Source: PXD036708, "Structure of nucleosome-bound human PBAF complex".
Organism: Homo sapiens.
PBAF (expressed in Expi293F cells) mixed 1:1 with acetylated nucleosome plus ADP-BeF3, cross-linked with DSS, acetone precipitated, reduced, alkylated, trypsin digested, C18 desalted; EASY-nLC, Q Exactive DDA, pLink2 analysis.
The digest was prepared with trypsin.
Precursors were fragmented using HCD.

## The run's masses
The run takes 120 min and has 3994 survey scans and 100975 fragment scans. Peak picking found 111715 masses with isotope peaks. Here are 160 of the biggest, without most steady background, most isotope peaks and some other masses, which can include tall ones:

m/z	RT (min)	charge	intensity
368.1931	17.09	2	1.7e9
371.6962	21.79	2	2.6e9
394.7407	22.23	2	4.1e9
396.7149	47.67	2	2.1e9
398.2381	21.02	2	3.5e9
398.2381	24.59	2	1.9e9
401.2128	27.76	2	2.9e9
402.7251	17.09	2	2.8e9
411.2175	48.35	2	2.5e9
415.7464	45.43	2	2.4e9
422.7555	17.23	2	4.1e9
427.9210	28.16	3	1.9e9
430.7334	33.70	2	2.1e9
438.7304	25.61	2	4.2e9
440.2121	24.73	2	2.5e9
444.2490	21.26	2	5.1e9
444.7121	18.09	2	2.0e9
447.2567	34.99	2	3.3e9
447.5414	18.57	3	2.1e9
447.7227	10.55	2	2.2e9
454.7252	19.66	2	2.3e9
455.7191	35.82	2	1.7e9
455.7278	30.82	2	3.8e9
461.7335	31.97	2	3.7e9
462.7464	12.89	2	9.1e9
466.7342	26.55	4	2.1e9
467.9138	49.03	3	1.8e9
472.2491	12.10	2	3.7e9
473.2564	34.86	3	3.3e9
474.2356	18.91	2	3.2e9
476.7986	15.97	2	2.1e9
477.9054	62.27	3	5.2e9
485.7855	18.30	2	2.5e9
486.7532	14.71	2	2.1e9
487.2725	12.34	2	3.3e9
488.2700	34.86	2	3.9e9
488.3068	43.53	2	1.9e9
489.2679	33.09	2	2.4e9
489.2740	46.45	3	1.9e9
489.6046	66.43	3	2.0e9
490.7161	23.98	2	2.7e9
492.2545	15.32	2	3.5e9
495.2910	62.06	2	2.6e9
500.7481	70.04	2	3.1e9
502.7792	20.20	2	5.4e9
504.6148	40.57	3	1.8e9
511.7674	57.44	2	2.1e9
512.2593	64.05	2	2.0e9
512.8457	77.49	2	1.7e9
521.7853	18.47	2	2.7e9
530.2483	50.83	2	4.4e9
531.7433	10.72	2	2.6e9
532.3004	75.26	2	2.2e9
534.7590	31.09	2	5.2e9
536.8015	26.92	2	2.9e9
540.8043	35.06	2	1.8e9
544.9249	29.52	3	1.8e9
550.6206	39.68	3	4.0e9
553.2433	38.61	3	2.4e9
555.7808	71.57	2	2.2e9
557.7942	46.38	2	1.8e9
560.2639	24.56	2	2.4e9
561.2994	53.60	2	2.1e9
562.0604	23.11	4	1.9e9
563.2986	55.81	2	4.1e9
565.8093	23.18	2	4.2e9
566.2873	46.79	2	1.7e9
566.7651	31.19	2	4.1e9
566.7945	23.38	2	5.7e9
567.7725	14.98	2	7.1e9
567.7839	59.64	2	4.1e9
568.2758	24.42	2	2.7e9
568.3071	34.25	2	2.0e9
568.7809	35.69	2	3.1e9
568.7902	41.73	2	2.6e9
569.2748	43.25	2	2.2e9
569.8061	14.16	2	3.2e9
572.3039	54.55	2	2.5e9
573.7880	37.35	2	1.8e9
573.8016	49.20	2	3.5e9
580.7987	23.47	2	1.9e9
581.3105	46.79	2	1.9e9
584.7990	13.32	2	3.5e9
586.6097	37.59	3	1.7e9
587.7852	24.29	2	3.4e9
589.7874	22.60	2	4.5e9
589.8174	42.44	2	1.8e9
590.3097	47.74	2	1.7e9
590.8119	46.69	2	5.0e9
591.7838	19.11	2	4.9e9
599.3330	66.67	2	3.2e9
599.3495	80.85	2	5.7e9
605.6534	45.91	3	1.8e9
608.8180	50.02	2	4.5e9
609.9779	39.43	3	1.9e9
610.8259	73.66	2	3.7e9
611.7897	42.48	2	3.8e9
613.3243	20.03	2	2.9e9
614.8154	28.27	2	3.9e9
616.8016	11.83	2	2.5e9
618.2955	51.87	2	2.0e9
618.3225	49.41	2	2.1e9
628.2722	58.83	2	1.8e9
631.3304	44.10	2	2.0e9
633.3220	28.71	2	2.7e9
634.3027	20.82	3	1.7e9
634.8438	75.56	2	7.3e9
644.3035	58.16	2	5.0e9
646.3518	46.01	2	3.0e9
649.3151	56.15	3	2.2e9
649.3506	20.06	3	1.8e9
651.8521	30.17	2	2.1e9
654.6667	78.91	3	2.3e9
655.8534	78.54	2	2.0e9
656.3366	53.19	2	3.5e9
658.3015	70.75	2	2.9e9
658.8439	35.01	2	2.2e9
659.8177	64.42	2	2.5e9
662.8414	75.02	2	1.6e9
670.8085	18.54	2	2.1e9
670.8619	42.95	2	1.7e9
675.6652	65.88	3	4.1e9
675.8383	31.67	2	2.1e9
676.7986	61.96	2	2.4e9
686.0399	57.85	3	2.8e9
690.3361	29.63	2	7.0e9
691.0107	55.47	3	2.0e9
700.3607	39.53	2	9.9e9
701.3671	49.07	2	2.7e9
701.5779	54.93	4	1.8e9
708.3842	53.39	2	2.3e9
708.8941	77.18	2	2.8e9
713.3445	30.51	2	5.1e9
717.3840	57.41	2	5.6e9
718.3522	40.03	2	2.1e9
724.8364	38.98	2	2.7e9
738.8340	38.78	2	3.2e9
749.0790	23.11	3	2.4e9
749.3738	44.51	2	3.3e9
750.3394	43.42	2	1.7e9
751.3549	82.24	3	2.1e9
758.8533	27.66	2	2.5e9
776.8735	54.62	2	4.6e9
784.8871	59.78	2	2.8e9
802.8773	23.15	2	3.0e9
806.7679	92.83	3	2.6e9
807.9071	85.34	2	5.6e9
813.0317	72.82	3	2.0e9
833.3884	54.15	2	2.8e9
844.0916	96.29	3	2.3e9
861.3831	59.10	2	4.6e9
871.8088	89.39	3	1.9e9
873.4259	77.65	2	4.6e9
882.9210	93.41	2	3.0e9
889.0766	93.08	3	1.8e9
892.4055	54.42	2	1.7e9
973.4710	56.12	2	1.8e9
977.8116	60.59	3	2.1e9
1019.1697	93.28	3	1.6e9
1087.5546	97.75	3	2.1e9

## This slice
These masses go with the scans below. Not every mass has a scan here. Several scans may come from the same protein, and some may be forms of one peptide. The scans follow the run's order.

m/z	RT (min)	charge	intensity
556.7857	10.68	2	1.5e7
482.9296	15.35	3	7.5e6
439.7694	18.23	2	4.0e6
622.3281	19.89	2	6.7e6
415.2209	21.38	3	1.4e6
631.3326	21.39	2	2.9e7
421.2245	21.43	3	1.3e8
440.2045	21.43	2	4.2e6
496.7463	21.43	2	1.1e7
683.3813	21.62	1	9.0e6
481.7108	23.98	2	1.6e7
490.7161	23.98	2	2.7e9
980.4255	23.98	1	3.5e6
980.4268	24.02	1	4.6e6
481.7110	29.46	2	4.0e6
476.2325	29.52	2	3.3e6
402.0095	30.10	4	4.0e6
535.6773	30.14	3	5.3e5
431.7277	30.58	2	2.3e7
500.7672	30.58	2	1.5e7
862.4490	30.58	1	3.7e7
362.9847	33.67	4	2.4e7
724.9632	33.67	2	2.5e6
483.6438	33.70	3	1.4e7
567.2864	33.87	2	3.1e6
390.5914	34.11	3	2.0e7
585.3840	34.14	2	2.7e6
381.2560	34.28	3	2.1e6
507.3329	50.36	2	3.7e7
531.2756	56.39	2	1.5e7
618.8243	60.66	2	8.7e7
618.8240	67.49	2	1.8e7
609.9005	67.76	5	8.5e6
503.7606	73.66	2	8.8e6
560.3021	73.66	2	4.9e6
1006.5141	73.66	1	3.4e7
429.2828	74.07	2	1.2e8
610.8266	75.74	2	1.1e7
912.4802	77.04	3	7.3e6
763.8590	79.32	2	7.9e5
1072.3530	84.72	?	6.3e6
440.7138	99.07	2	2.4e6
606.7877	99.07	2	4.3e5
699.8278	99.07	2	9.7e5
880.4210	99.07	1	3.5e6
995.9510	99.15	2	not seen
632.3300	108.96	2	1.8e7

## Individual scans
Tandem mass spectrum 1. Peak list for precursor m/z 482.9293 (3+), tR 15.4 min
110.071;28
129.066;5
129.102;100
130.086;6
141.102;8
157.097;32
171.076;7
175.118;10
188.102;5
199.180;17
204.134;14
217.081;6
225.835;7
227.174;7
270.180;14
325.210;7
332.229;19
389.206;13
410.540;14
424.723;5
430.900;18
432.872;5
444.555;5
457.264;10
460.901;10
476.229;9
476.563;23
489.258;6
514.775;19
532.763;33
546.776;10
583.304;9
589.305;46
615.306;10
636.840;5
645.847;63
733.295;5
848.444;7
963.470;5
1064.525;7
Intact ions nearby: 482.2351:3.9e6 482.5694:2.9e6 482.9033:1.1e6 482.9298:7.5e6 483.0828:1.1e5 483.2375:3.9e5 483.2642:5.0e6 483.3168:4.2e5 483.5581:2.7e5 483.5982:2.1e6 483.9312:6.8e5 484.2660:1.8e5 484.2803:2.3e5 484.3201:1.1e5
Interpreted peaks: y2 332.229, y7 848.444, y7^2 424.723, y8 963.470, y9 1064.525, y9^2 532.763, y10^2 589.305, y11^2 645.847, y11^3 430.900, b2 157.097, b3 270.180, y1-NH3 130.086, y11-H2O^2 636.840, a2 129.102, internal-LL-CO 199.180, internal-TD 217.081, internal-LL 227.174
Rank 1: GVLLTDGSEKDK(cam)K - 70%; else something else - 30%

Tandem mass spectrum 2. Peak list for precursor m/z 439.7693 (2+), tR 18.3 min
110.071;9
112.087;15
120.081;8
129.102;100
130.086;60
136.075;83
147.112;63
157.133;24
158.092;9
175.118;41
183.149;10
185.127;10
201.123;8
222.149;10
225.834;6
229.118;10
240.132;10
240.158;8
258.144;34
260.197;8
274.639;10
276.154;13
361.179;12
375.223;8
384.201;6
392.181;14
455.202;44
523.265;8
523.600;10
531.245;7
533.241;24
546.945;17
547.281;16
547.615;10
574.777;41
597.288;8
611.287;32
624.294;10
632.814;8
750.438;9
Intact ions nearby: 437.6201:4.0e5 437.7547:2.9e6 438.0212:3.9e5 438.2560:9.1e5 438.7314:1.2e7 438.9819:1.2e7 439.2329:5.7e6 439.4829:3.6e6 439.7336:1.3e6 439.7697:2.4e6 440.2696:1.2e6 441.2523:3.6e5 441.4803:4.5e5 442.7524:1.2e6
Interpreted peaks: y1 147.112, y2 260.197, y6 750.438, y1-H2O 129.102, y1-NH3 130.086, internal-VEY 392.181, immonium Y 136.075
Rank 1: KVEYVIK - 90%

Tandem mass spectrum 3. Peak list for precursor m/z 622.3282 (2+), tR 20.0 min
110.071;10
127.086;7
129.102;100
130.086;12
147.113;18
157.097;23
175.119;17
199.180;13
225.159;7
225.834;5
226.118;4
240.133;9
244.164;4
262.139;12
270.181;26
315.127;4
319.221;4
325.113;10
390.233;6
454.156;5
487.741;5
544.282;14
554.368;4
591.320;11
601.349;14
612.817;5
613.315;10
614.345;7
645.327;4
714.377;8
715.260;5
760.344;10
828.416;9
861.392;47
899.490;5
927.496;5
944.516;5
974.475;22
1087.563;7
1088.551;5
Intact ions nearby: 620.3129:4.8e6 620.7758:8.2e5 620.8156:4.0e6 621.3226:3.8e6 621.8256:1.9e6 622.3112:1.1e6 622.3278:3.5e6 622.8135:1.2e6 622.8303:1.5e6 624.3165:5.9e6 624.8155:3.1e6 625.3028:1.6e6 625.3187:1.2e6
Interpreted peaks: y1 147.113, y2 262.139, y3 390.233, y7 760.344, y8 861.392, y9 974.475, y9^2 487.741, y10 1087.563, y10^2 544.282, b2 157.097, b3 270.181, y1-NH3 130.086, a2 129.102
Rank 1: GVLLTDGS(-h2o)EKDK - 45%; else GVLLTDGSE(-h2o)KDK - 30%; else GVLLTD(-h2o)GSEKDK - 10%; else something else - 15%

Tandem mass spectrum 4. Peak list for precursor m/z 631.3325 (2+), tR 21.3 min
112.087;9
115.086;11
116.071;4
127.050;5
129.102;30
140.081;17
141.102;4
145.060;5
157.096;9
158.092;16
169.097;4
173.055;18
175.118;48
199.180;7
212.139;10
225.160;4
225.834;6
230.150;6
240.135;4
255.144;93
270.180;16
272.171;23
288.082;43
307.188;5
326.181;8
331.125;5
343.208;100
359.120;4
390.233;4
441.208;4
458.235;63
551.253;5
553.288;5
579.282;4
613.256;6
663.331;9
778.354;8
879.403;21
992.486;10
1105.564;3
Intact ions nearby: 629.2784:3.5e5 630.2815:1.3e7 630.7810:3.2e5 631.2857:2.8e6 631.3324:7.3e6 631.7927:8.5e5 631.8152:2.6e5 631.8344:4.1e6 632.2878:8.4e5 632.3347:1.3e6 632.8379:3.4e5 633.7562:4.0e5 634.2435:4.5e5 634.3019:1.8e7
Interpreted peaks: y3 390.233, y6 663.331, y7 778.354, y8 879.403, y9 992.486, y10 1105.564, y10^2 553.288, b2 157.096, b3 270.180, a2 129.102
Rank 1: GVLLTDGSEKDK - 99%

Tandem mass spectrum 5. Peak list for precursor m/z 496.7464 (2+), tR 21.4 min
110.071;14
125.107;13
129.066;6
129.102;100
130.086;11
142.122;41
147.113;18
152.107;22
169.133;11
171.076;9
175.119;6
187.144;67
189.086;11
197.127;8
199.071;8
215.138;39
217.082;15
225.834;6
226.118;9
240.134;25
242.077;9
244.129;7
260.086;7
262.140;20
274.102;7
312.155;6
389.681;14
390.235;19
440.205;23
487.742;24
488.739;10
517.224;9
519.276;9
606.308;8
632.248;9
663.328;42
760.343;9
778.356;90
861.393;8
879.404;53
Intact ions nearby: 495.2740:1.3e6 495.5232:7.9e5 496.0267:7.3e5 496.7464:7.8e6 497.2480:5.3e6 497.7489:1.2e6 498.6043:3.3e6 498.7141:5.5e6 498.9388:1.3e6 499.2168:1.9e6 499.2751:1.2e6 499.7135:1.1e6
Compared with scan 4, the neutral mass is about 269.17 Da lighter. The two peak together, so the shorter may have broken off the longer in the ion source. Recurring here: scan 4's y3, y6, y7 and y8.
Interpreted peaks: y1 147.113, y2 262.140, y3 390.235, y4 519.276, y5 606.308, y6 663.328, y7 778.356, y7^2 389.681, y8 879.404, y8^2 440.205, b2 215.138, y1-H2O 129.102, y1-NH3 130.086, y2-H2O 244.129, y7-H2O 760.343, y8-H2O 861.393, b2-H2O 197.127, b3-H2O 312.155, a2 187.144, precursor-H2O^2 487.742, internal-TD-CO 189.086, internal-TD-H2O 199.071, internal-TD 217.082, internal-DGS-H2O 242.077, internal-DGS 260.086, internal-TDG 274.102
Rank 1: LTDGSEKDK - 99%

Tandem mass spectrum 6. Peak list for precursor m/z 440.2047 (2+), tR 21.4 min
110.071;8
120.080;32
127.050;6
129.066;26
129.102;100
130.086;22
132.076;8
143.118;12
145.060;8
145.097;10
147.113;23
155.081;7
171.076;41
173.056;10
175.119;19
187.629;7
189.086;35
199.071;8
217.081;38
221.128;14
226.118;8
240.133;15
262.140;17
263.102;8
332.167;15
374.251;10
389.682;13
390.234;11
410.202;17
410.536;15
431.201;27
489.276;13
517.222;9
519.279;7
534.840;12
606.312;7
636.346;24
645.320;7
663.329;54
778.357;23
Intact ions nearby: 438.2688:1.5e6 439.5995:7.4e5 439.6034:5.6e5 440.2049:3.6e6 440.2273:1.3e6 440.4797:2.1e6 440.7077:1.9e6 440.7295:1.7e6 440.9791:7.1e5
Compared with scan 5, the neutral mass is about 113.08 Da lighter. The two peak together, so the shorter may have broken off the longer in the ion source. Recurring here: scan 5's y1, y2, y3, y4, y5, y6, y7 and y7^2.
Interpreted peaks: y1 147.113, y2 262.140, y3 390.234, y4 519.279, y5 606.312, y6 663.329, y6^2 332.167, y7 778.357, y7^2 389.682, b2 217.081, y1-H2O 129.102, y1-NH3 130.086, y6-H2O 645.320, b2-H2O 199.071, a2 189.086, precursor-H2O^2 431.201, internal-GS-H2O 127.050, internal-GS 145.060, internal-DG 173.056
Rank 1: TDGSEKDK - 99%

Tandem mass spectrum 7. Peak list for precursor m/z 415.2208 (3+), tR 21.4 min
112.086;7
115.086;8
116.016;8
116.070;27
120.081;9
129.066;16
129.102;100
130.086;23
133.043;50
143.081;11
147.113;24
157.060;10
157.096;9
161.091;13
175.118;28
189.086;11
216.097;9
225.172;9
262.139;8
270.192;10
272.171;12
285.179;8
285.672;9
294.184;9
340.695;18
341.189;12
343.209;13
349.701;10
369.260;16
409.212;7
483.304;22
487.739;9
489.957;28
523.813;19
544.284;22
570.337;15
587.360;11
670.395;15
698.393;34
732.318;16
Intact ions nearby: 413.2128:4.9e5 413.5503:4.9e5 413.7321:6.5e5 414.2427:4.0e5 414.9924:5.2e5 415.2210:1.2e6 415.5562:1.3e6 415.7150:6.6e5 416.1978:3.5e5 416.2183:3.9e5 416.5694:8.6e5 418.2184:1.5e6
Interpreted peaks: y1 147.113, y2 262.139, y9^2 487.739, y10^2 544.284, b2 157.096, y1-NH3 130.086, a2 129.102
Rank 1: GVLLT(-h2o)DGSEKDK - 10%; else GVLLTD(-h2o)GSEKDK - 10%; else GVLLTDGS(-h2o)EKDK - 10%; else GVLLTDGSE(-h2o)KDK - 5%; else something else - 65%

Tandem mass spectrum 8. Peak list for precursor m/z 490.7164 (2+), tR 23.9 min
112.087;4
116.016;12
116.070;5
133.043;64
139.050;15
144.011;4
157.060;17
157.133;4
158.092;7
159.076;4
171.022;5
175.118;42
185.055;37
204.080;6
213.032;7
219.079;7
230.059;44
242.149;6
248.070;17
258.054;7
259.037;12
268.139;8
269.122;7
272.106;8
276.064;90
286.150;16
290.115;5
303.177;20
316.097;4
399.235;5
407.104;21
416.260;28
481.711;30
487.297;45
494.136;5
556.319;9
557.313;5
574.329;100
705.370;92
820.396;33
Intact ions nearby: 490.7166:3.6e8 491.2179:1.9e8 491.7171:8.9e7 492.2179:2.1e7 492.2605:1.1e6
Interpreted peaks: y1 175.118, y2 303.177, y3 416.260, y4 487.297, y5 574.329, y6 705.370, y7 820.396, b2 276.064, b3 407.104, b4 494.136, y1-NH3 158.092, y2-NH3 286.150, y3-NH3 399.235, y5-H2O 556.319, b2-H2O 258.054, a1 133.043, a2 248.070, precursor-H2O^2 481.711, internal-SA 159.076, internal-MS 219.079, internal-LQ 242.149, internal-MSA-H2O 272.106, internal-MSA 290.115, immonium R-NH3 112.087
Rank 1: C(cam)DMSALQR - 99%

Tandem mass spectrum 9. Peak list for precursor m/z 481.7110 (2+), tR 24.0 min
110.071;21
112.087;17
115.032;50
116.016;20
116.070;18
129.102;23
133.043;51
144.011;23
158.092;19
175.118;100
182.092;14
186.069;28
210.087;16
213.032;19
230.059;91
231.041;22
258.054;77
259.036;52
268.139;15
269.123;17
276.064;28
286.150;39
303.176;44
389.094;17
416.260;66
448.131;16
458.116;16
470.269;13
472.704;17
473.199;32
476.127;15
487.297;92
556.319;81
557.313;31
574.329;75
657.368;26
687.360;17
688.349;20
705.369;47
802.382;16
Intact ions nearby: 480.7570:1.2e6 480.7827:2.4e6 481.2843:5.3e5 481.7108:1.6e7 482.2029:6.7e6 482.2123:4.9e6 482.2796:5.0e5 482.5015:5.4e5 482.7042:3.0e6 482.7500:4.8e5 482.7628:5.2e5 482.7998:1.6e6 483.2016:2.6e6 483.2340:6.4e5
Against scan 8, the neutral mass is about 18.01 Da lighter. The peaks in common include that scan's y1, y2, y3, y4, y5 and y6. Moved by the same mass: that scan's b2 to 258.054, b3 to 389.094, b4 to 476.127, y7 to 802.382.
Interpreted peaks: y1 175.118, y2 303.176, y3 416.260, y4 487.297, y5 574.329, y6 705.369, y7 802.382, b2 258.054, b3 389.094, b4 476.127, y1-NH3 158.092, y2-NH3 286.150, y4-NH3 470.269, y5-H2O 556.319, y6-H2O 687.360, y6-NH3 688.349, b4-H2O 458.116, a1 133.043, a2 230.059, a4 448.131, precursor-H2O^2 472.704, precursor-NH3^2 473.199, immonium R-NH3 112.087
Rank 1: C(cam)D(-h2o)MSALQR - 85%; else something else - 15%

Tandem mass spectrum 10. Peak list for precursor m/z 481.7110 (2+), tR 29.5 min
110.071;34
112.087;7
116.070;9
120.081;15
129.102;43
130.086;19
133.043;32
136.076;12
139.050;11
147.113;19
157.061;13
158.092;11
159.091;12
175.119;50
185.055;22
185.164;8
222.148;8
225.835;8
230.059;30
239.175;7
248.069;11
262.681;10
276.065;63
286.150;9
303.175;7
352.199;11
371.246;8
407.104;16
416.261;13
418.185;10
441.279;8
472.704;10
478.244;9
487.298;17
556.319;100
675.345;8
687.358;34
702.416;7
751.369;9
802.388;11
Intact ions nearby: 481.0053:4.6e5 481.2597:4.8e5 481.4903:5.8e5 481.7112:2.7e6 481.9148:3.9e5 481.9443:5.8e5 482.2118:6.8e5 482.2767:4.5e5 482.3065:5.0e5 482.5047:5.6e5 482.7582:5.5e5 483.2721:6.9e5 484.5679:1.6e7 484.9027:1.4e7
Same precursor as scan 9, but 6 min later. A modification may sit on another residue here, which would move the fragments between the two sites. Shared peaks include scan 9's y1, y2, y3, y4 and y7.
Interpreted peaks: y1 175.119, y2 303.175, y3 416.261, y4 487.298, y5 556.319, y6 687.358, y7 802.388, b2 276.065, b3 407.104, y1-NH3 158.092, y2-NH3 286.150, a1 133.043, a2 248.069, precursor-H2O^2 472.704, immonium R-NH3 112.087
Rank 1: C(cam)DMS(-h2o)ALQR - 90%

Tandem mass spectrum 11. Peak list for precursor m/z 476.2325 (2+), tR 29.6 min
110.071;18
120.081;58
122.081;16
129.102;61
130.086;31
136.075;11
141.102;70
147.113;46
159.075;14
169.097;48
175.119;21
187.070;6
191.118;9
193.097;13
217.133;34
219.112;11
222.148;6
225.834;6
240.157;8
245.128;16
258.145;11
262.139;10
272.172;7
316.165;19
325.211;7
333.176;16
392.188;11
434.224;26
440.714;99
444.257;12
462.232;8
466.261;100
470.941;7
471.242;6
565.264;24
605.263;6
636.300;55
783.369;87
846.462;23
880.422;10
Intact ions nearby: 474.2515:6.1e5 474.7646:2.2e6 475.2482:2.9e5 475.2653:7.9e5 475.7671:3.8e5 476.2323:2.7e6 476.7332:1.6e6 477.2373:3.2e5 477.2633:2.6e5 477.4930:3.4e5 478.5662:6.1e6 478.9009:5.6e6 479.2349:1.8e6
Interpreted peaks: y1 147.113, y3 333.176, y4 434.224, y5 565.264, y6 636.300, y7 783.369, y7^2 392.188, y8 880.422, y8^2 440.714, b2 169.097, b3 316.165, y1-H2O 129.102, y1-NH3 130.086, y2-H2O 258.145, a2 141.102, internal-TG 159.075, internal-GE 187.070, internal-FA-CO 191.118, internal-PF-CO 217.133, internal-FA 219.112, internal-PF 245.128, immonium F 120.081
Rank 1: APFAMTGEK - 99%

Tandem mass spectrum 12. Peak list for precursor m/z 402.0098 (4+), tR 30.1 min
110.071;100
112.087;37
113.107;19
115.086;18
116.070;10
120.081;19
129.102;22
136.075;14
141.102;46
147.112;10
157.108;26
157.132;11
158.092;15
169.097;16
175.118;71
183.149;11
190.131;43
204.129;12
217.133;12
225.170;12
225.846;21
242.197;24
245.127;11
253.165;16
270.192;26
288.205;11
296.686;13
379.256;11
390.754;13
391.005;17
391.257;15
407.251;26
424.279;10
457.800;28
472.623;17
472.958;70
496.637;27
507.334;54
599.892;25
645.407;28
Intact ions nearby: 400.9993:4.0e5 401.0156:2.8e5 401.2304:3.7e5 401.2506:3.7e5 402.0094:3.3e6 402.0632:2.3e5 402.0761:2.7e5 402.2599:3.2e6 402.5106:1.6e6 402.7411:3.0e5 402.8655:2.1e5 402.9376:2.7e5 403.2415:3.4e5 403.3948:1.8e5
Interpreted peaks: y1 175.118, y2 288.205, y5 645.407, y7^2 457.800, y8^2 507.334, y9^2 599.892, b2 270.192, b3 407.251, b3^2 204.129, b4^2 296.686, y1-H2O 157.108, y1-NH3 158.092, b2-NH3 253.165, a2 242.197, a3 379.256, internal-PF-CO 217.133, internal-PF 245.127, immonium H 110.071, immonium R-NH3 112.087, immonium F 120.081
Rank 1: RLHK(cam)VLRPFLLR - 90%

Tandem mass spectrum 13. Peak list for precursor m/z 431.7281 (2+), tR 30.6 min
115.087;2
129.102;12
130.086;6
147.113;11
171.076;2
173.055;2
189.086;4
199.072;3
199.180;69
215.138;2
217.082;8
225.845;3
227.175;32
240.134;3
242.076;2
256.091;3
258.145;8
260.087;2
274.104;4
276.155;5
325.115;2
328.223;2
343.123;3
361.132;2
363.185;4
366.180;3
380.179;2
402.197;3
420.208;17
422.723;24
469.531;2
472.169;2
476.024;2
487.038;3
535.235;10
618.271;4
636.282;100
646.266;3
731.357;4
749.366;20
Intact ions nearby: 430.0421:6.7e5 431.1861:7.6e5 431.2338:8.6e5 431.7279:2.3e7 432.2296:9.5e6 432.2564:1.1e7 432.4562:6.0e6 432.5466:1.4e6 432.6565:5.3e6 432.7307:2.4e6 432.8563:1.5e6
Interpreted peaks: y1 147.113, y2 276.155, y3 363.185, y4 420.208, y5 535.235, y6 636.282, y7 749.366, b2 227.175, b3 328.223, y1-H2O 129.102, y1-NH3 130.086, y2-H2O 258.145, y4-H2O 402.197, y6-H2O 618.271, y7-H2O 731.357, y7-H2O^2 366.180, a2 199.180, precursor-H2O^2 422.723, internal-DG 173.055, internal-TD-CO 189.086, internal-TD-H2O 199.072, internal-LT 215.138, internal-TD 217.082, internal-DGS-H2O 242.076, internal-TDG-H2O 256.091, internal-DGS 260.087, internal-TDG 274.104, internal-TDGS 361.132
Rank 1: LLTDGSEK - 99%

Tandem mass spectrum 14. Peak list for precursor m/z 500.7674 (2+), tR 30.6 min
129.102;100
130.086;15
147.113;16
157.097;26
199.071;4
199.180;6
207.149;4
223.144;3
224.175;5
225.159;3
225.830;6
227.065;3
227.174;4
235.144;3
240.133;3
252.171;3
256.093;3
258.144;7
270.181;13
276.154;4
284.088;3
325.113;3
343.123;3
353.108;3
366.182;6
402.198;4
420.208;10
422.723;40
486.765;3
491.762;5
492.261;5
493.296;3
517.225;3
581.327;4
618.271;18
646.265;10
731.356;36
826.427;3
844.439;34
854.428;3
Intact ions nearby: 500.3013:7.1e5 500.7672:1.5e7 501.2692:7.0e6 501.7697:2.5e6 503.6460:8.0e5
Compared with scan 13, the neutral mass is about 138.08 Da heavier. The two peak together, so the shorter may have broken off the longer in the ion source. Recurring here: scan 13's y1, y2 and y4.
Interpreted peaks: y1 147.113, y2 276.154, y4 420.208, y5 517.225, y6 618.271, y7 731.356, y7^2 366.182, y8 844.439, y8^2 422.723, b2 157.097, b3 270.181, b6 581.327, b9 854.428, y1-NH3 130.086, y2-H2O 258.144, y4-H2O 402.198, y8-H2O 826.427, b3-H2O 252.171, a2 129.102, precursor-H2O^2 491.762, internal-TD(-h2o) 199.071, internal-LL-CO 199.180, internal-LL 227.174, internal-TD(-h2o)G 256.093, internal-TD(-h2o)GS 343.123, precursor-H2O^2 isotope 492.261
Rank 1: GVLLTD(-h2o)GSEK - 70%; else GVLLT(-h2o)DGSEK - 15%; else something else - 15%

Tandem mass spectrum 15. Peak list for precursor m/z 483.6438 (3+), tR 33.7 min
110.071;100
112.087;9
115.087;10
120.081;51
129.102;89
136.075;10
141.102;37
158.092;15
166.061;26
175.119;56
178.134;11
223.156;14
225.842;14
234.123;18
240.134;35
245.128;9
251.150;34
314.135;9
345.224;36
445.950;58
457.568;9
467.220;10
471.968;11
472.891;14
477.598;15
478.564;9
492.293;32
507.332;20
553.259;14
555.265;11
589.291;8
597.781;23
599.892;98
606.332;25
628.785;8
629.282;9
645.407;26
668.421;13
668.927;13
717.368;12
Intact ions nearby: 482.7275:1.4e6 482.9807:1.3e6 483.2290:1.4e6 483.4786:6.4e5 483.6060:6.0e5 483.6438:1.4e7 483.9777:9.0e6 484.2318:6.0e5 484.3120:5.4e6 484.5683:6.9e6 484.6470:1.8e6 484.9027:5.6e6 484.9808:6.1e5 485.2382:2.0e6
Compared with scan 12, the neutral mass is about 156.10 Da lighter. The peaks in common include that scan's y1, y5, y8^2 and y9^2. Shifted by that mass: that scan's b3 to 251.150 (b2 here).
Interpreted peaks: y1 175.119, y5 645.407, y8^2 507.332, y9^2 599.892, y10^2 668.421, y10^3 445.950, b2 251.150, y1-NH3 158.092, a2 223.156, internal-PF 245.128, immonium H 110.071, immonium R-NH3 112.087, immonium F 120.081, y10^2 isotope 668.927
Rank 1: LHK(cam)VLRPFLLR - 90%

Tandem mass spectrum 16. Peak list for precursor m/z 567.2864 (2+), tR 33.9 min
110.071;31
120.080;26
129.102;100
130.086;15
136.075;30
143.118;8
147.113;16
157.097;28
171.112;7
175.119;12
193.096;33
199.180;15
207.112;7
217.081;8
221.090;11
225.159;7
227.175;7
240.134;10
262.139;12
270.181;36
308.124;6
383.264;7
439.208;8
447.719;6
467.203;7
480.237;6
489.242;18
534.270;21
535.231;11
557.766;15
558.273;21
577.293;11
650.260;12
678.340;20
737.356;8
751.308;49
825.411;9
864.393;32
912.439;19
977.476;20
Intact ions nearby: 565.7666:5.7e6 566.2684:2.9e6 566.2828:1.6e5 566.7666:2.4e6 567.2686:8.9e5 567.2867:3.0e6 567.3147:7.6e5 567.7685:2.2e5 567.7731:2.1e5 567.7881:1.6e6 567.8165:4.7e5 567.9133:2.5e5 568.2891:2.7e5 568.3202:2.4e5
Against scan 4, this peptide measures about 128.09 Da lighter. Shared peaks include that scan's b2 and b3. Moved by the same mass: scan 4's y3 to 262.139 (y2 here), y6 to 535.231 (y5 here), y7 to 650.260 (y6 here), y8 to 751.308 (y7 here), y9 to 864.393 (y8 here).
Interpreted peaks: y2 262.139, y5 535.231, y6 650.260, y7 751.308, y8 864.393, y9 977.476, y9^2 489.242, b2 157.097, b3 270.181, b4 383.264, y9-H2O^2 480.237, a2 129.102, internal-LL-CO 199.180, internal-TD 217.081, internal-LL 227.175
Rank 1: GVLLTDGSEKD - 99%

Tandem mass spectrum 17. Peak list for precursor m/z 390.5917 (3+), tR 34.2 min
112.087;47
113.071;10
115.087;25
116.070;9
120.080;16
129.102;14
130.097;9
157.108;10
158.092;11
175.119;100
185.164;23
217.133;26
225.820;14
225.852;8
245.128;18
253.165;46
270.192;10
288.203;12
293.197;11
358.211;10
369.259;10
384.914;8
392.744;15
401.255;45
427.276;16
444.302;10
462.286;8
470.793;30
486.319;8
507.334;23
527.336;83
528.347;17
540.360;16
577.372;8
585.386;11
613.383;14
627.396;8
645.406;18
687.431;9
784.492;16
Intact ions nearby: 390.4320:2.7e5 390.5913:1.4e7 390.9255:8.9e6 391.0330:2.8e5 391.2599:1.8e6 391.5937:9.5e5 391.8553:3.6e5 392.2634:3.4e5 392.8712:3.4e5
Interpreted peaks: y1 175.119, y3 444.302, y6^2 401.255, b3 369.259, b5 613.383, y1-H2O 157.108, y1-NH3 158.092, y3-NH3 427.276, y4-NH3 540.360, y5-NH3 687.431, y6-NH3^2 392.744, y7-NH3^2 470.793, y8-NH3^2 527.336, a2 185.164, a5 585.386, precursor-NH3^3 384.914, internal-PF-CO 217.133, internal-PF 245.128, internal-LR 270.192, internal-PFL 358.211, internal-PFLLR 627.396, immonium R-NH3 112.087, immonium F 120.080
Rank 1: VLRPFLLRR - 99%

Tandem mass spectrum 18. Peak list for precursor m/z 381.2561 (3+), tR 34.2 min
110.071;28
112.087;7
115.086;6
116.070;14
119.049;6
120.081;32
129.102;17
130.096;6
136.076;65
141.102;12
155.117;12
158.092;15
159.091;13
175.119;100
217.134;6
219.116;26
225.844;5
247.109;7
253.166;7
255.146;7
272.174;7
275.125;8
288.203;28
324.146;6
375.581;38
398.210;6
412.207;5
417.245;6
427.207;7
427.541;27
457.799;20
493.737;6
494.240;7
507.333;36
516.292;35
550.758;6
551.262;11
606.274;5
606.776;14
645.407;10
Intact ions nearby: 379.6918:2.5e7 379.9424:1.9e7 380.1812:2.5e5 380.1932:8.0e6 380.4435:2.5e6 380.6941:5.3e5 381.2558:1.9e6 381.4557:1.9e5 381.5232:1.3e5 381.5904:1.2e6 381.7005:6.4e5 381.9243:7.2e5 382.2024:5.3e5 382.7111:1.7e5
Compared with scan 15, the neutral mass is about 307.16 Da lighter. Shared peaks include that scan's y1, y5 and y8^2.
Interpreted peaks: y1 175.119, y2 288.203, y5 645.407, y7^2 457.799, y8^2 507.333, y1-NH3 158.092, precursor-NH3^3 375.581, immonium R-NH3 112.087, immonium F 120.081
Rank 1: KVLRPFLLR - 99%

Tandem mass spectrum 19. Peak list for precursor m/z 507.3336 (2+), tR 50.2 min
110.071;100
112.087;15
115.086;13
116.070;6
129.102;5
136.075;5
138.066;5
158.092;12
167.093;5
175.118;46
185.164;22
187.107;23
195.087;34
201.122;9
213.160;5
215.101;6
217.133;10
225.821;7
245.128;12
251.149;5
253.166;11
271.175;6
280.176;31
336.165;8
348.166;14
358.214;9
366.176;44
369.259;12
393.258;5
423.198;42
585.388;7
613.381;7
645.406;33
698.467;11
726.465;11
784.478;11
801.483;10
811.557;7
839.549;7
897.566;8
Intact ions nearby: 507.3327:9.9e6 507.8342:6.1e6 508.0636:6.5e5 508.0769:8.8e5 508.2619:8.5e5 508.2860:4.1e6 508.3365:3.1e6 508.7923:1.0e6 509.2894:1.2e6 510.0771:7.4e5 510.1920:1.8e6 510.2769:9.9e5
Compared with scan 17, this peptide measures about 156.10 Da lighter. Shared peaks include scan 17's b3, b5 and y1.
Interpreted peaks: y1 175.118, y5 645.406, b2 213.160, b3 369.259, b5 613.381, b6 726.465, b7 839.549, y1-NH3 158.092, y2-NH3 271.175, y6-NH3 784.478, y7-NH3 897.566, a2 185.164, a5 585.388, a6 698.467, a7 811.557, internal-PFL 358.214, immonium R-NH3 112.087
Rank 1: VLRPFLLR - 98%

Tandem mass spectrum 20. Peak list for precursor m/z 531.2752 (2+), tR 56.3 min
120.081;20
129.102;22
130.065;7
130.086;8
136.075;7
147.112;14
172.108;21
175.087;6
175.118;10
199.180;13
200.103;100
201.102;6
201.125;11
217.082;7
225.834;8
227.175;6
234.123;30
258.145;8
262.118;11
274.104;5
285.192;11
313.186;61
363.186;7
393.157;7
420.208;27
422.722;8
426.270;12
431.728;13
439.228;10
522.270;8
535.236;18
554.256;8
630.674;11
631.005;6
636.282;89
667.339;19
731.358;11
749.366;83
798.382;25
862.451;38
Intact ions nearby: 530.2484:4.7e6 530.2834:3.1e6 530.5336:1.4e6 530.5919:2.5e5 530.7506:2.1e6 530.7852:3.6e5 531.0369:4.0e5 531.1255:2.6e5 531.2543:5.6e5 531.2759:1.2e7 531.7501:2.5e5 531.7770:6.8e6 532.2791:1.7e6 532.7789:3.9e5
Compared with scan 13, the neutral mass is about 199.09 Da heavier. The peaks in common include that scan's y1, y3, y4, y5, y6 and y7. Shifted by that mass: that scan's b2 to 426.270 (b4 here).
Interpreted peaks: y1 147.112, y3 363.186, y4 420.208, y5 535.236, y6 636.282, y7 749.366, y8 862.451, y8^2 431.728, b2 200.103, b3 313.186, b4 426.270, y1-H2O 129.102, y1-NH3 130.086, y2-H2O 258.145, y7-H2O 731.358, y8-H2O^2 422.722, a2 172.108, a3 285.192, precursor-H2O^2 522.270, internal-LL-CO 199.180, internal-TD 217.082, internal-LL 227.175, internal-TDG 274.104
Rank 1: (carb)-GVLLTDGSEK - 90%

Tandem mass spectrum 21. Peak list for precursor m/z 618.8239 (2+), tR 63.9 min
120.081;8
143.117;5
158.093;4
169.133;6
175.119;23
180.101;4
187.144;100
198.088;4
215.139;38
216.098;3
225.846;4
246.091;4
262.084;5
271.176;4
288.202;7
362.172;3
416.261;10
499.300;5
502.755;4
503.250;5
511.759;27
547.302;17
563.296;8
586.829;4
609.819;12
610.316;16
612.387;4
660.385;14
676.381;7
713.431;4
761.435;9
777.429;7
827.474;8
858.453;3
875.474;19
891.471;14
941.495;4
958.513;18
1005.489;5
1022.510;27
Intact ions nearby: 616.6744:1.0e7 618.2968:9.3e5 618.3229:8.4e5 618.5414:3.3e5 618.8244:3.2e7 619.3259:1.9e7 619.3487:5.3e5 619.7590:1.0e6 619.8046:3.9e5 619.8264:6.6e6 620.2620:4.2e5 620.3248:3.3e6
Interpreted peaks: y1 175.119, y2 288.202, y3 416.261, y4 547.302, y5 660.385, y6 761.435, y7 875.474, y8 1022.510, y8^2 511.759, b2 215.139, b3 362.172, y1-NH3 158.093, y2-NH3 271.176, y7-NH3 858.453, y8-CH4SO 958.513, y8-NH3 1005.489, y8-H2O^2 502.755, y8-NH3^2 503.250, a2 187.144, precursor-CH4SO^2 586.829, precursor-H2O^2 609.819, precursor-NH3^2 610.316, internal-NT-H2O 198.088, internal-NT 216.098, internal-M(ox)N 262.084
Rank 1: TLM(ox)NTIMQLR - 99%

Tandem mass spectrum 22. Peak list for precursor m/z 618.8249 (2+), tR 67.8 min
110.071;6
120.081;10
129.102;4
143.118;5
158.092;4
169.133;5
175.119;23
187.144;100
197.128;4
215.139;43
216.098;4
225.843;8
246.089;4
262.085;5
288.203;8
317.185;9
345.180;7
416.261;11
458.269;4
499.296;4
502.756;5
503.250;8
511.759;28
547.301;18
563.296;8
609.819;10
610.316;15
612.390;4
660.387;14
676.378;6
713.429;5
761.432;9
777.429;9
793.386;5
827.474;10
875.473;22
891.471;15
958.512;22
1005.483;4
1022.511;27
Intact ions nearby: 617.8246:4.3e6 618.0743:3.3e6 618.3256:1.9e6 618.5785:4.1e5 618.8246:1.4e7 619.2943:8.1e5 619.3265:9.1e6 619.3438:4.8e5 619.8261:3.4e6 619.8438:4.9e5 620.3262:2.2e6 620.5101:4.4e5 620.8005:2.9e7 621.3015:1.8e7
Same precursor as scan 21, but 4 min later. Recurring here: that scan's y2, y3, y4, y5, y6, y7, y8 and y8^2.
Interpreted peaks: y1 175.119, y2 288.203, y3 416.261, y4 547.301, y5 660.387, y6 761.432, y7 875.473, y8 1022.511, y8^2 511.759, b2 215.139, y1-NH3 158.092, y8-CH4SO 958.512, y8-NH3 1005.483, y8-H2O^2 502.756, y8-NH3^2 503.250, b2-H2O 197.128, a2 187.144, precursor-H2O^2 609.819, precursor-NH3^2 610.316, internal-NT 216.098, internal-M(ox)N 262.085
Rank 1: TLM(ox)NTIMQLR - 70%; else TLMNTIM(ox)QLR - 25%

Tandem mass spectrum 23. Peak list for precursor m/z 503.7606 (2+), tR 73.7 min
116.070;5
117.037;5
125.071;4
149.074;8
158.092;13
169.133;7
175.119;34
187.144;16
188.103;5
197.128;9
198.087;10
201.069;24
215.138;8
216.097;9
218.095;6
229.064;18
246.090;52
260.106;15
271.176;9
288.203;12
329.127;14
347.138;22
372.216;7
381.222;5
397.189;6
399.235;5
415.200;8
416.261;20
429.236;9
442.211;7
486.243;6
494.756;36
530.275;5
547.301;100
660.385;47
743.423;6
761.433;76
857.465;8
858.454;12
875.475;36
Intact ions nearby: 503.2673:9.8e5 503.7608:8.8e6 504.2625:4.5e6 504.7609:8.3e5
Against scan 21, this peptide measures about 230.13 Da lighter. Recurring here: scan 21's y1, y2, y3, y4, y5, y6 and y7.
Interpreted peaks: y1 175.119, y2 288.203, y3 416.261, y4 547.301, y5 660.385, y6 761.433, y6^2 381.222, y7 875.475, b2 246.090, b3 347.138, y1-NH3 158.092, y2-NH3 271.176, y3-NH3 399.235, y4-NH3 530.275, y6-H2O 743.423, y6-H2O^2 372.216, y7-H2O 857.465, y7-NH3 858.454, y7-H2O^2 429.236, b2-NH3 229.064, b3-H2O 329.127, b4-H2O 442.211, a2 218.095, precursor-H2O^2 494.756, internal-TI-CO 187.144, internal-NT-CO 188.103, internal-TI-H2O 197.128, internal-NT-H2O 198.087, internal-TI 215.138, internal-NT 216.097, internal-MQ 260.106
Rank 1: MNTIMQLR - 99%

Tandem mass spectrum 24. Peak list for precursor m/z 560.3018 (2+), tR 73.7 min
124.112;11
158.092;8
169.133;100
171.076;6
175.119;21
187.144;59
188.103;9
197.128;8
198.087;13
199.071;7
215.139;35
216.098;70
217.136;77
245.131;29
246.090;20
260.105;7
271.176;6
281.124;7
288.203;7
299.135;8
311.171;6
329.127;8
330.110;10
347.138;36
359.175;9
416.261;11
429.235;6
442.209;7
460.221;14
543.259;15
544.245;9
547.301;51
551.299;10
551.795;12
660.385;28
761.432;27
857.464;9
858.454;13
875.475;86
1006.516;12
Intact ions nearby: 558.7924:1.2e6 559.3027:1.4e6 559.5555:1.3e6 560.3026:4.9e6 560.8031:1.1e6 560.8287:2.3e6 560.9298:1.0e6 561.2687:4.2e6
Against scan 23, this peptide measures about 113.08 Da heavier. The two peak together, so the shorter may have broken off the longer in the ion source. Recurring here: that scan's y1, y2, y3, y4, y5, y6 and y7. Moved by the same mass: scan 23's b2 to 359.175 (b3 here), b3 to 460.221 (b4 here).
Interpreted peaks: y1 175.119, y2 288.203, y3 416.261, y4 547.301, y5 660.385, y6 761.432, y7 875.475, y8 1006.516, b2 245.131, b3 359.175, b4 460.221, y1-NH3 158.092, y2-NH3 271.176, y7-H2O 857.464, y7-NH3 858.454, y7-H2O^2 429.235, b4-H2O 442.209, a2 217.136, precursor-H2O^2 551.299, precursor-NH3^2 551.795, internal-TI-CO 187.144, internal-NT-CO 188.103, internal-TI-H2O 197.128, internal-NT-H2O 198.087, internal-TI 215.139, internal-NT 216.098, internal-MN 246.090, internal-MQ 260.105, internal-MNT-H2O 329.127, internal-MNT 347.138
Rank 1: LMNTIMQLR - 99%

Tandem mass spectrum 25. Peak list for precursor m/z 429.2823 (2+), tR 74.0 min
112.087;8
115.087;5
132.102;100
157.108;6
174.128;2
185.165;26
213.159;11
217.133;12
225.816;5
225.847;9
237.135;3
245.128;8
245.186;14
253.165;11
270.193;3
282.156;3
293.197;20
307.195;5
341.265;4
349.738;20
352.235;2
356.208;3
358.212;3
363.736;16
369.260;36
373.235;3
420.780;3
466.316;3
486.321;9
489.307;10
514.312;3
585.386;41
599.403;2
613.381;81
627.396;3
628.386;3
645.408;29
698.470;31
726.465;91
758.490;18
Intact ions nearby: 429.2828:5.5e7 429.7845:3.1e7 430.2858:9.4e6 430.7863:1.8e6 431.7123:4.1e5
Relative to scan 19, this peptide measures about 156.10 Da lighter. The peaks in common include scan 19's b2, b3, b5 and b6. Moved by the same mass: scan 19's y5 to 489.307 (y4 here).
Interpreted peaks: y1 132.102, y2 245.186, y4 489.307, y5 645.408, y6 758.490, b2 213.159, b3 369.260, b4 466.316, b5 613.381, b5^2 307.195, b6 726.465, b6^2 363.736, y5-NH3 628.386, b3-NH3 352.235, a2 185.165, a3 341.265, a5 585.386, a6 698.470, internal-PF-CO 217.133, internal-PF 245.128, internal-LR 270.193, internal-PFL 358.212, internal-LRPF 514.312, immonium R-NH3 112.087
Rank 1: VLRPFLL - 99%

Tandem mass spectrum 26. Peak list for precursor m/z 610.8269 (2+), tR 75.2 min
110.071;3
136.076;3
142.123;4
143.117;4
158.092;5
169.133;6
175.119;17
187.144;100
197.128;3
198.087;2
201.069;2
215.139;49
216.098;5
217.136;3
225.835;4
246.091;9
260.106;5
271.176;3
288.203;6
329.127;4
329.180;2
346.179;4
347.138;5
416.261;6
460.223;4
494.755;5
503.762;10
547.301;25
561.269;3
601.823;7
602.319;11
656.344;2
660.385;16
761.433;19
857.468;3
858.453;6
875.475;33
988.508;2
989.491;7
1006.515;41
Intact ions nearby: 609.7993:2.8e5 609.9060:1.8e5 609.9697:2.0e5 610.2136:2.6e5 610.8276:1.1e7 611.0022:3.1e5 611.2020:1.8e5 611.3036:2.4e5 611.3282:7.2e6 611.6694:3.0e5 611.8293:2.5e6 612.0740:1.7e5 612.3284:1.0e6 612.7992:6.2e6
Compared with scan 21, this peptide measures about 15.99 Da lighter. The peaks in common include scan 21's b2, y1, y2, y3, y4, y5, y6 and y7. Shifted by that mass, divided by the ion's charge: that scan's b3 to 346.179, y8 to 1006.515, y8^2 to 503.762.
Interpreted peaks: y1 175.119, y2 288.203, y3 416.261, y4 547.301, y5 660.385, y6 761.433, y7 875.475, y8 1006.515, y8^2 503.762, b2 215.139, b3 346.179, b4 460.223, b5 561.269, y1-NH3 158.092, y2-NH3 271.176, y7-H2O 857.468, y7-NH3 858.453, y8-H2O 988.508, y8-NH3 989.491, y8-H2O^2 494.755, b2-H2O 197.128, b6-H2O 656.344, a2 187.144, precursor-H2O^2 601.823, precursor-NH3^2 602.319, internal-NT-H2O 198.087, internal-NT 216.098, internal-MN 246.091, internal-MQ 260.106, internal-MNT-H2O 329.127, internal-NTI 329.180, internal-MNT 347.138
Rank 1: TLMNTIMQLR - 99%

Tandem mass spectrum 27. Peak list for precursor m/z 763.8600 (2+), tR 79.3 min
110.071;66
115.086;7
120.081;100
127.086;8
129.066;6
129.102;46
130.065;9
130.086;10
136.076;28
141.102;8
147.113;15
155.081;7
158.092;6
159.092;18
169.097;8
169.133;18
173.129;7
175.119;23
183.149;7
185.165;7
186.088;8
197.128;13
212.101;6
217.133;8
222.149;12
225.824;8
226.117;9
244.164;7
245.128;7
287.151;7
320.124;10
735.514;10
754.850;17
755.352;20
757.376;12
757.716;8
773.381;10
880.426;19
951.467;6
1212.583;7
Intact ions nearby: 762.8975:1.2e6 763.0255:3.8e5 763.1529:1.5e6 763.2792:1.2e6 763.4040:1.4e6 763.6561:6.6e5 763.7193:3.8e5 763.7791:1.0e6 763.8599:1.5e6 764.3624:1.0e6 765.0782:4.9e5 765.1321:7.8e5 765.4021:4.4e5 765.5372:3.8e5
Interpreted peaks: y1 147.113, y8 880.426, y9 951.467, y11 1212.583, y1-H2O 129.102, y1-NH3 130.086, a2 287.151, precursor-H2O^2 754.850, precursor-NH3^2 755.352, immonium F 120.081, immonium W 159.092
Rank 1: QWFNAPFAMTGEK - 60%; else something else - 40%

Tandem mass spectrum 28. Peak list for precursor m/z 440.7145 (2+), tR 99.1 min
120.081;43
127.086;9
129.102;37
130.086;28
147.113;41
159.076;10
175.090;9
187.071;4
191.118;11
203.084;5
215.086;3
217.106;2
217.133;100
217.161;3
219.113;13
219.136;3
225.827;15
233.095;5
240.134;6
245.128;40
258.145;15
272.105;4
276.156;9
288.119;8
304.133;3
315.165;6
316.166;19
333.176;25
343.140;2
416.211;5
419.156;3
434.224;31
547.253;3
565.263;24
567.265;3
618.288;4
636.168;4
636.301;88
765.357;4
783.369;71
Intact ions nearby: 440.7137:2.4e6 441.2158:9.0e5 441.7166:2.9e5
Relative to scan 11, the neutral mass is about 71.04 Da lighter. Recurring here: scan 11's y1, y3, y4, y5, y6 and y7. Moved by the same mass: scan 11's b3 to 245.128 (b2 here).
Interpreted peaks: y1 147.113, y2 276.156, y3 333.176, y4 434.224, y5 565.263, y6 636.301, y7 783.369, b2 245.128, b3 316.166, y1-H2O 129.102, y1-NH3 130.086, y2-H2O 258.145, y3-H2O 315.165, y4-H2O 416.211, y5-H2O 547.253, y6-H2O 618.288, y7-H2O 765.357, a2 217.133, internal-TG 159.076, internal-AM-CO 175.090, internal-GE 187.071, internal-FA-CO 191.118, internal-AM 203.084, internal-MT-H2O 215.086, internal-FA 219.113, internal-MT 233.095, internal-TGE 288.119, internal-AMT 304.133, internal-MTGE 419.156, immonium F 120.081
Rank 1: PFAMTGEK - 99%

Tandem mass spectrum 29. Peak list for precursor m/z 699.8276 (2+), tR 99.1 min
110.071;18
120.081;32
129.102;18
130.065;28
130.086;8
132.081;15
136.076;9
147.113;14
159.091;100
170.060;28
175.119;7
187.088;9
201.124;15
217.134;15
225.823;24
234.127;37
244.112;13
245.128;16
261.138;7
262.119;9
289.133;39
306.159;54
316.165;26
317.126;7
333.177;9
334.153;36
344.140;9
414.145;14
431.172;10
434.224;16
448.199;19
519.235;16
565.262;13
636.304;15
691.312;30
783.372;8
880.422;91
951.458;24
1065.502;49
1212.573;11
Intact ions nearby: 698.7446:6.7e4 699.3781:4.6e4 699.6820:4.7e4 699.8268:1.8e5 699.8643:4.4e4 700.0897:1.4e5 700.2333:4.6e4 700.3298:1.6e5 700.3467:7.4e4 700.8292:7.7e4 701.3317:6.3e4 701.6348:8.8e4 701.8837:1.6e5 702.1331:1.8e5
Against scan 11, this peptide measures about 447.19 Da heavier. Recurring here: scan 11's y1, y3, y4, y5, y6, y7 and y8.
Interpreted peaks: y1 147.113, y3 333.177, y4 434.224, y5 565.262, y6 636.304, y7 783.372, y8 880.422, y9 951.458, y10 1065.502, y11 1212.573, b2 334.153, b3 448.199, b4 519.235, y1-H2O 129.102, y1-NH3 130.086, b3-NH3 431.172, a2 306.159, precursor-NH3^2 691.312, internal-PF-CO 217.134, internal-PF 245.128, internal-FN 262.119, internal-APF 316.165, immonium F 120.081, immonium W 159.091
Rank 1: WFNAPFAMTGEK - 99%

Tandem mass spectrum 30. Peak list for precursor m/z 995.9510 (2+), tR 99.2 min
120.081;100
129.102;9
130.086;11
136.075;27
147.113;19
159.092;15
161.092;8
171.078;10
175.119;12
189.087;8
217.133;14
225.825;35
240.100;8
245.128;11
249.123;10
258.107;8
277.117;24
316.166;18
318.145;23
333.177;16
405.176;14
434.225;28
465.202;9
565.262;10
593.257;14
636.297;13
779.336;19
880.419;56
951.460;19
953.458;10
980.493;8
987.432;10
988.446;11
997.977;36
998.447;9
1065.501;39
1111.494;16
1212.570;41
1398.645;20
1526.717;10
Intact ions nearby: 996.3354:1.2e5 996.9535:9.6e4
Compared with scan 29, this peptide measures about 592.25 Da heavier. Shared peaks include that scan's y3, y4, y5, y6, y8, y9, y10 and y11. Moved by the same mass: that scan's b4 to 1111.494 (b9 here).
Interpreted peaks: y1 147.113, y3 333.177, y4 434.225, y5 565.262, y6 636.297, y8 880.419, y9 951.460, y10 1065.501, y11 1212.570, y12 1398.645, y13 1526.717, b2 189.087, b4 465.202, b5 593.257, b6 779.336, b9 1111.494, y1-H2O 129.102, y1-NH3 130.086, b2-H2O 171.078, b3-H2O 318.145, a2 161.092, precursor-NH3^2 987.432, internal-PF-CO 217.133, internal-EQ-H2O 240.100, internal-PF 245.128, internal-TF 249.123, internal-EQ 258.107, internal-FE 277.117, internal-APF 316.166, internal-FEQ 405.176, immonium F 120.081, immonium W 159.092
Rank 1: STFEQWFNAPFAMTGEK - 99%

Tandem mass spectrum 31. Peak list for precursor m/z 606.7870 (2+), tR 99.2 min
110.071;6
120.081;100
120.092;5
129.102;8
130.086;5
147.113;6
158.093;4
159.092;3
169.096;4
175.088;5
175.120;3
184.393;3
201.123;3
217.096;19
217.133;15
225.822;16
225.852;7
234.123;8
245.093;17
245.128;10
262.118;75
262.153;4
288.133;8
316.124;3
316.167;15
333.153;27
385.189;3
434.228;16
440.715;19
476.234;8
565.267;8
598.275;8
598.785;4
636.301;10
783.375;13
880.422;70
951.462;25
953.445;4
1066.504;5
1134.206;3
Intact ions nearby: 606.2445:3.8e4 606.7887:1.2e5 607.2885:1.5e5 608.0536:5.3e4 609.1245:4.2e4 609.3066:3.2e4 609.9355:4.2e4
Against scan 29, the neutral mass is about 186.08 Da lighter. The two peak together, so the shorter may have broken off the longer in the ion source. The peaks in common include that scan's y1, y4, y5, y6, y7, y8 and y9. Moved by the same mass: that scan's b3 to 262.118 (b2 here), b4 to 333.153 (b3 here).
Interpreted peaks: y1 147.113, y4 434.228, y5 565.267, y6 636.301, y7 783.375, y8 880.422, y8^2 440.715, y9 951.462, y9^2 476.234, b2 262.118, b3 333.153, y1-H2O 129.102, y1-NH3 130.086, b2-NH3 245.093, a2 234.123, precursor-NH3^2 598.275, internal-AP 169.096, internal-PF-CO 217.133, internal-PF 245.128, internal-APF 316.167, immonium F 120.081
Rank 1: FNAPFAMTGEK - 99%

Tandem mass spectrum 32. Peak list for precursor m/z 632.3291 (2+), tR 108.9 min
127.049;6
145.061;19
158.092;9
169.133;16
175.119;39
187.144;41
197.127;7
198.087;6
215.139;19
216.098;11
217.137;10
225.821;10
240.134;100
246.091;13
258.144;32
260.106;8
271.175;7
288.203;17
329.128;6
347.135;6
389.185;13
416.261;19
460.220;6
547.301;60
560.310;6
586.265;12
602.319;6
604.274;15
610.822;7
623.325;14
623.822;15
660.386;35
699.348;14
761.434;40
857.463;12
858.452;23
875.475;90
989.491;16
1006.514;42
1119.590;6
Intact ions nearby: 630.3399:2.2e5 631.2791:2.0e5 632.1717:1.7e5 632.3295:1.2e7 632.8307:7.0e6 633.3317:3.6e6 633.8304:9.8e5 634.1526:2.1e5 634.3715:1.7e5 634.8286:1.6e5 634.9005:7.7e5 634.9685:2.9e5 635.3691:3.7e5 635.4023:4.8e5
Against scan 26, the neutral mass is about 43.00 Da heavier. Shared peaks include that scan's y1, y2, y3, y4, y5, y6, y7 and y8. Moved by the same mass: that scan's b2 to 258.144, b3 to 389.185, b5 to 604.274.
Interpreted peaks: y1 175.119, y2 288.203, y3 416.261, y4 547.301, y5 660.386, y6 761.434, y7 875.475, y8 1006.514, y9 1119.590, b1 145.061, b2 258.144, b3 389.185, b5 604.274, y1-NH3 158.092, y2-NH3 271.175, y7-H2O 857.463, y7-NH3 858.452, y8-NH3 989.491, b2-H2O 240.134, b5-H2O 586.265, b6-H2O 699.348, precursor-H2O^2 623.325, precursor-NH3^2 623.822, internal-TI-CO 187.144, internal-TI-H2O 197.127, internal-NT-H2O 198.087, internal-TI 215.139, internal-NT 216.098, internal-MN 246.091, internal-MQ 260.106, internal-MNT-H2O 329.128, internal-MNT 347.135, internal-LMNT 460.220
Rank 1: (carb)-TLMNTIMQLR - 90%

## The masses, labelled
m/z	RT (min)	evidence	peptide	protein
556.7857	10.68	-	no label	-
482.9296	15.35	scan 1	GVLLTDGSEKDK(cam)K (uncertain)	SMARCA4, if the peptide is right
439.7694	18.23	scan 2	KVEYVIK	SMARCA4 (or a close relative)
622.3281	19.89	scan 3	GVLLTDGS(-h2o)EKDK (site uncertain)	SMARCA4
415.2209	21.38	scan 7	GVLLT(-h2o)DGSEKDK (only a guess)	SMARCA4, if the peptide is right
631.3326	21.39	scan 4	GVLLTDGSEKDK	SMARCA4
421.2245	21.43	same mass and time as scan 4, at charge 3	GVLLTDGSEKDK	SMARCA4
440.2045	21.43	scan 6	TDGSEKDK	SMARCA4 (or a close relative)
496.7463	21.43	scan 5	LTDGSEKDK	SMARCA4 (or a close relative)
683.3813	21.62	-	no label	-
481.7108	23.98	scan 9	C(cam)D(-h2o)MSALQR	SMARCA4
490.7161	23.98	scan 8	C(cam)DMSALQR	SMARCA4
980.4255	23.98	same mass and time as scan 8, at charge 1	C(cam)DMSALQR	SMARCA4
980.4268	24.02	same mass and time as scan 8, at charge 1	C(cam)DMSALQR	SMARCA4
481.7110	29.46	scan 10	C(cam)DMS(-h2o)ALQR	SMARCA4
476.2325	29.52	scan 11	APFAMTGEK	SMARCA4
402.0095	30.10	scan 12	RLHK(cam)VLRPFLLR	SMARCA4 (or a close relative)
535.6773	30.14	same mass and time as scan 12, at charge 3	RLHK(cam)VLRPFLLR	SMARCA4 (or a close relative)
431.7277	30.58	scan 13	LLTDGSEK	SMARCA4 (or a close relative)
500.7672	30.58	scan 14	GVLLTD(-h2o)GSEK (site uncertain)	SMARCA4
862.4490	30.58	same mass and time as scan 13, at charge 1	LLTDGSEK	SMARCA4 (or a close relative)
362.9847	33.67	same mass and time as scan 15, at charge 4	LHK(cam)VLRPFLLR	SMARCA4 (or a close relative)
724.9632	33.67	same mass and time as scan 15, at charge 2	LHK(cam)VLRPFLLR	SMARCA4 (or a close relative)
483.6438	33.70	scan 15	LHK(cam)VLRPFLLR	SMARCA4 (or a close relative)
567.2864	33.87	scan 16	GVLLTDGSEKD	SMARCA4
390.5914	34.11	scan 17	VLRPFLLRR	SMARCA4 (or a close relative)
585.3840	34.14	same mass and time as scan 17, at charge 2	VLRPFLLRR	SMARCA4 (or a close relative)
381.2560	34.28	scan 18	KVLRPFLLR	SMARCA4 (or a close relative)
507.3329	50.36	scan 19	VLRPFLLR	SMARCA4 (or a close relative)
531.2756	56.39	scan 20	(carb)-GVLLTDGSEK	SMARCA4
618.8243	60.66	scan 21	TLM(ox)NTIMQLR	SMARCA4 (or a close relative)
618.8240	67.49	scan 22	TLM(ox)NTIMQLR (site uncertain)	SMARCA4 (or a close relative)
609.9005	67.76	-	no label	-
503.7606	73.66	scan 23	MNTIMQLR	SMARCA4 (or a close relative)
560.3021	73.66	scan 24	LMNTIMQLR	SMARCA4 (or a close relative)
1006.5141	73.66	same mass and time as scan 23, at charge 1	MNTIMQLR	SMARCA4 (or a close relative)
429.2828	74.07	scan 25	VLRPFLL	SMARCA4 (or a close relative)
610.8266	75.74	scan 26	TLMNTIMQLR	SMARCA4 (or a close relative)
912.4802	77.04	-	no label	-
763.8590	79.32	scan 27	QWFNAPFAMTGEK (uncertain)	SMARCA4, if the peptide is right
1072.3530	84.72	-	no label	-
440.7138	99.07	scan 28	PFAMTGEK	SMARCA4
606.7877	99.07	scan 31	FNAPFAMTGEK	SMARCA4
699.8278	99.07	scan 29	WFNAPFAMTGEK	SMARCA4
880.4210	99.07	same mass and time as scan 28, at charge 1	PFAMTGEK	SMARCA4
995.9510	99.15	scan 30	STFEQWFNAPFAMTGEK	SMARCA4
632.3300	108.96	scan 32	(carb)-TLMNTIMQLR	SMARCA4 (or a close relative)

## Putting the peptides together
- Scans 2, 3, 4, 5, 6, 8, 9, 10, 11, 12, 13, 14, 15, 16, 17, 18, 19, 20, 21, 22, 23, 24, 25, 26, 28, 29, 30, 31 and 32: 22 peptides of SWI/SNF-related matrix-associated actin-dependent regulator of chromatin subfamily A member 4 (SMARCA4, P51532). These scans cover residues 937-953, 967-979, 991-1005, 1015-1026 and 1034-1043 of its 1647 residues. 13 of the peptides could also come from a close relative. Scans 1, 7 and 27 may belong here too.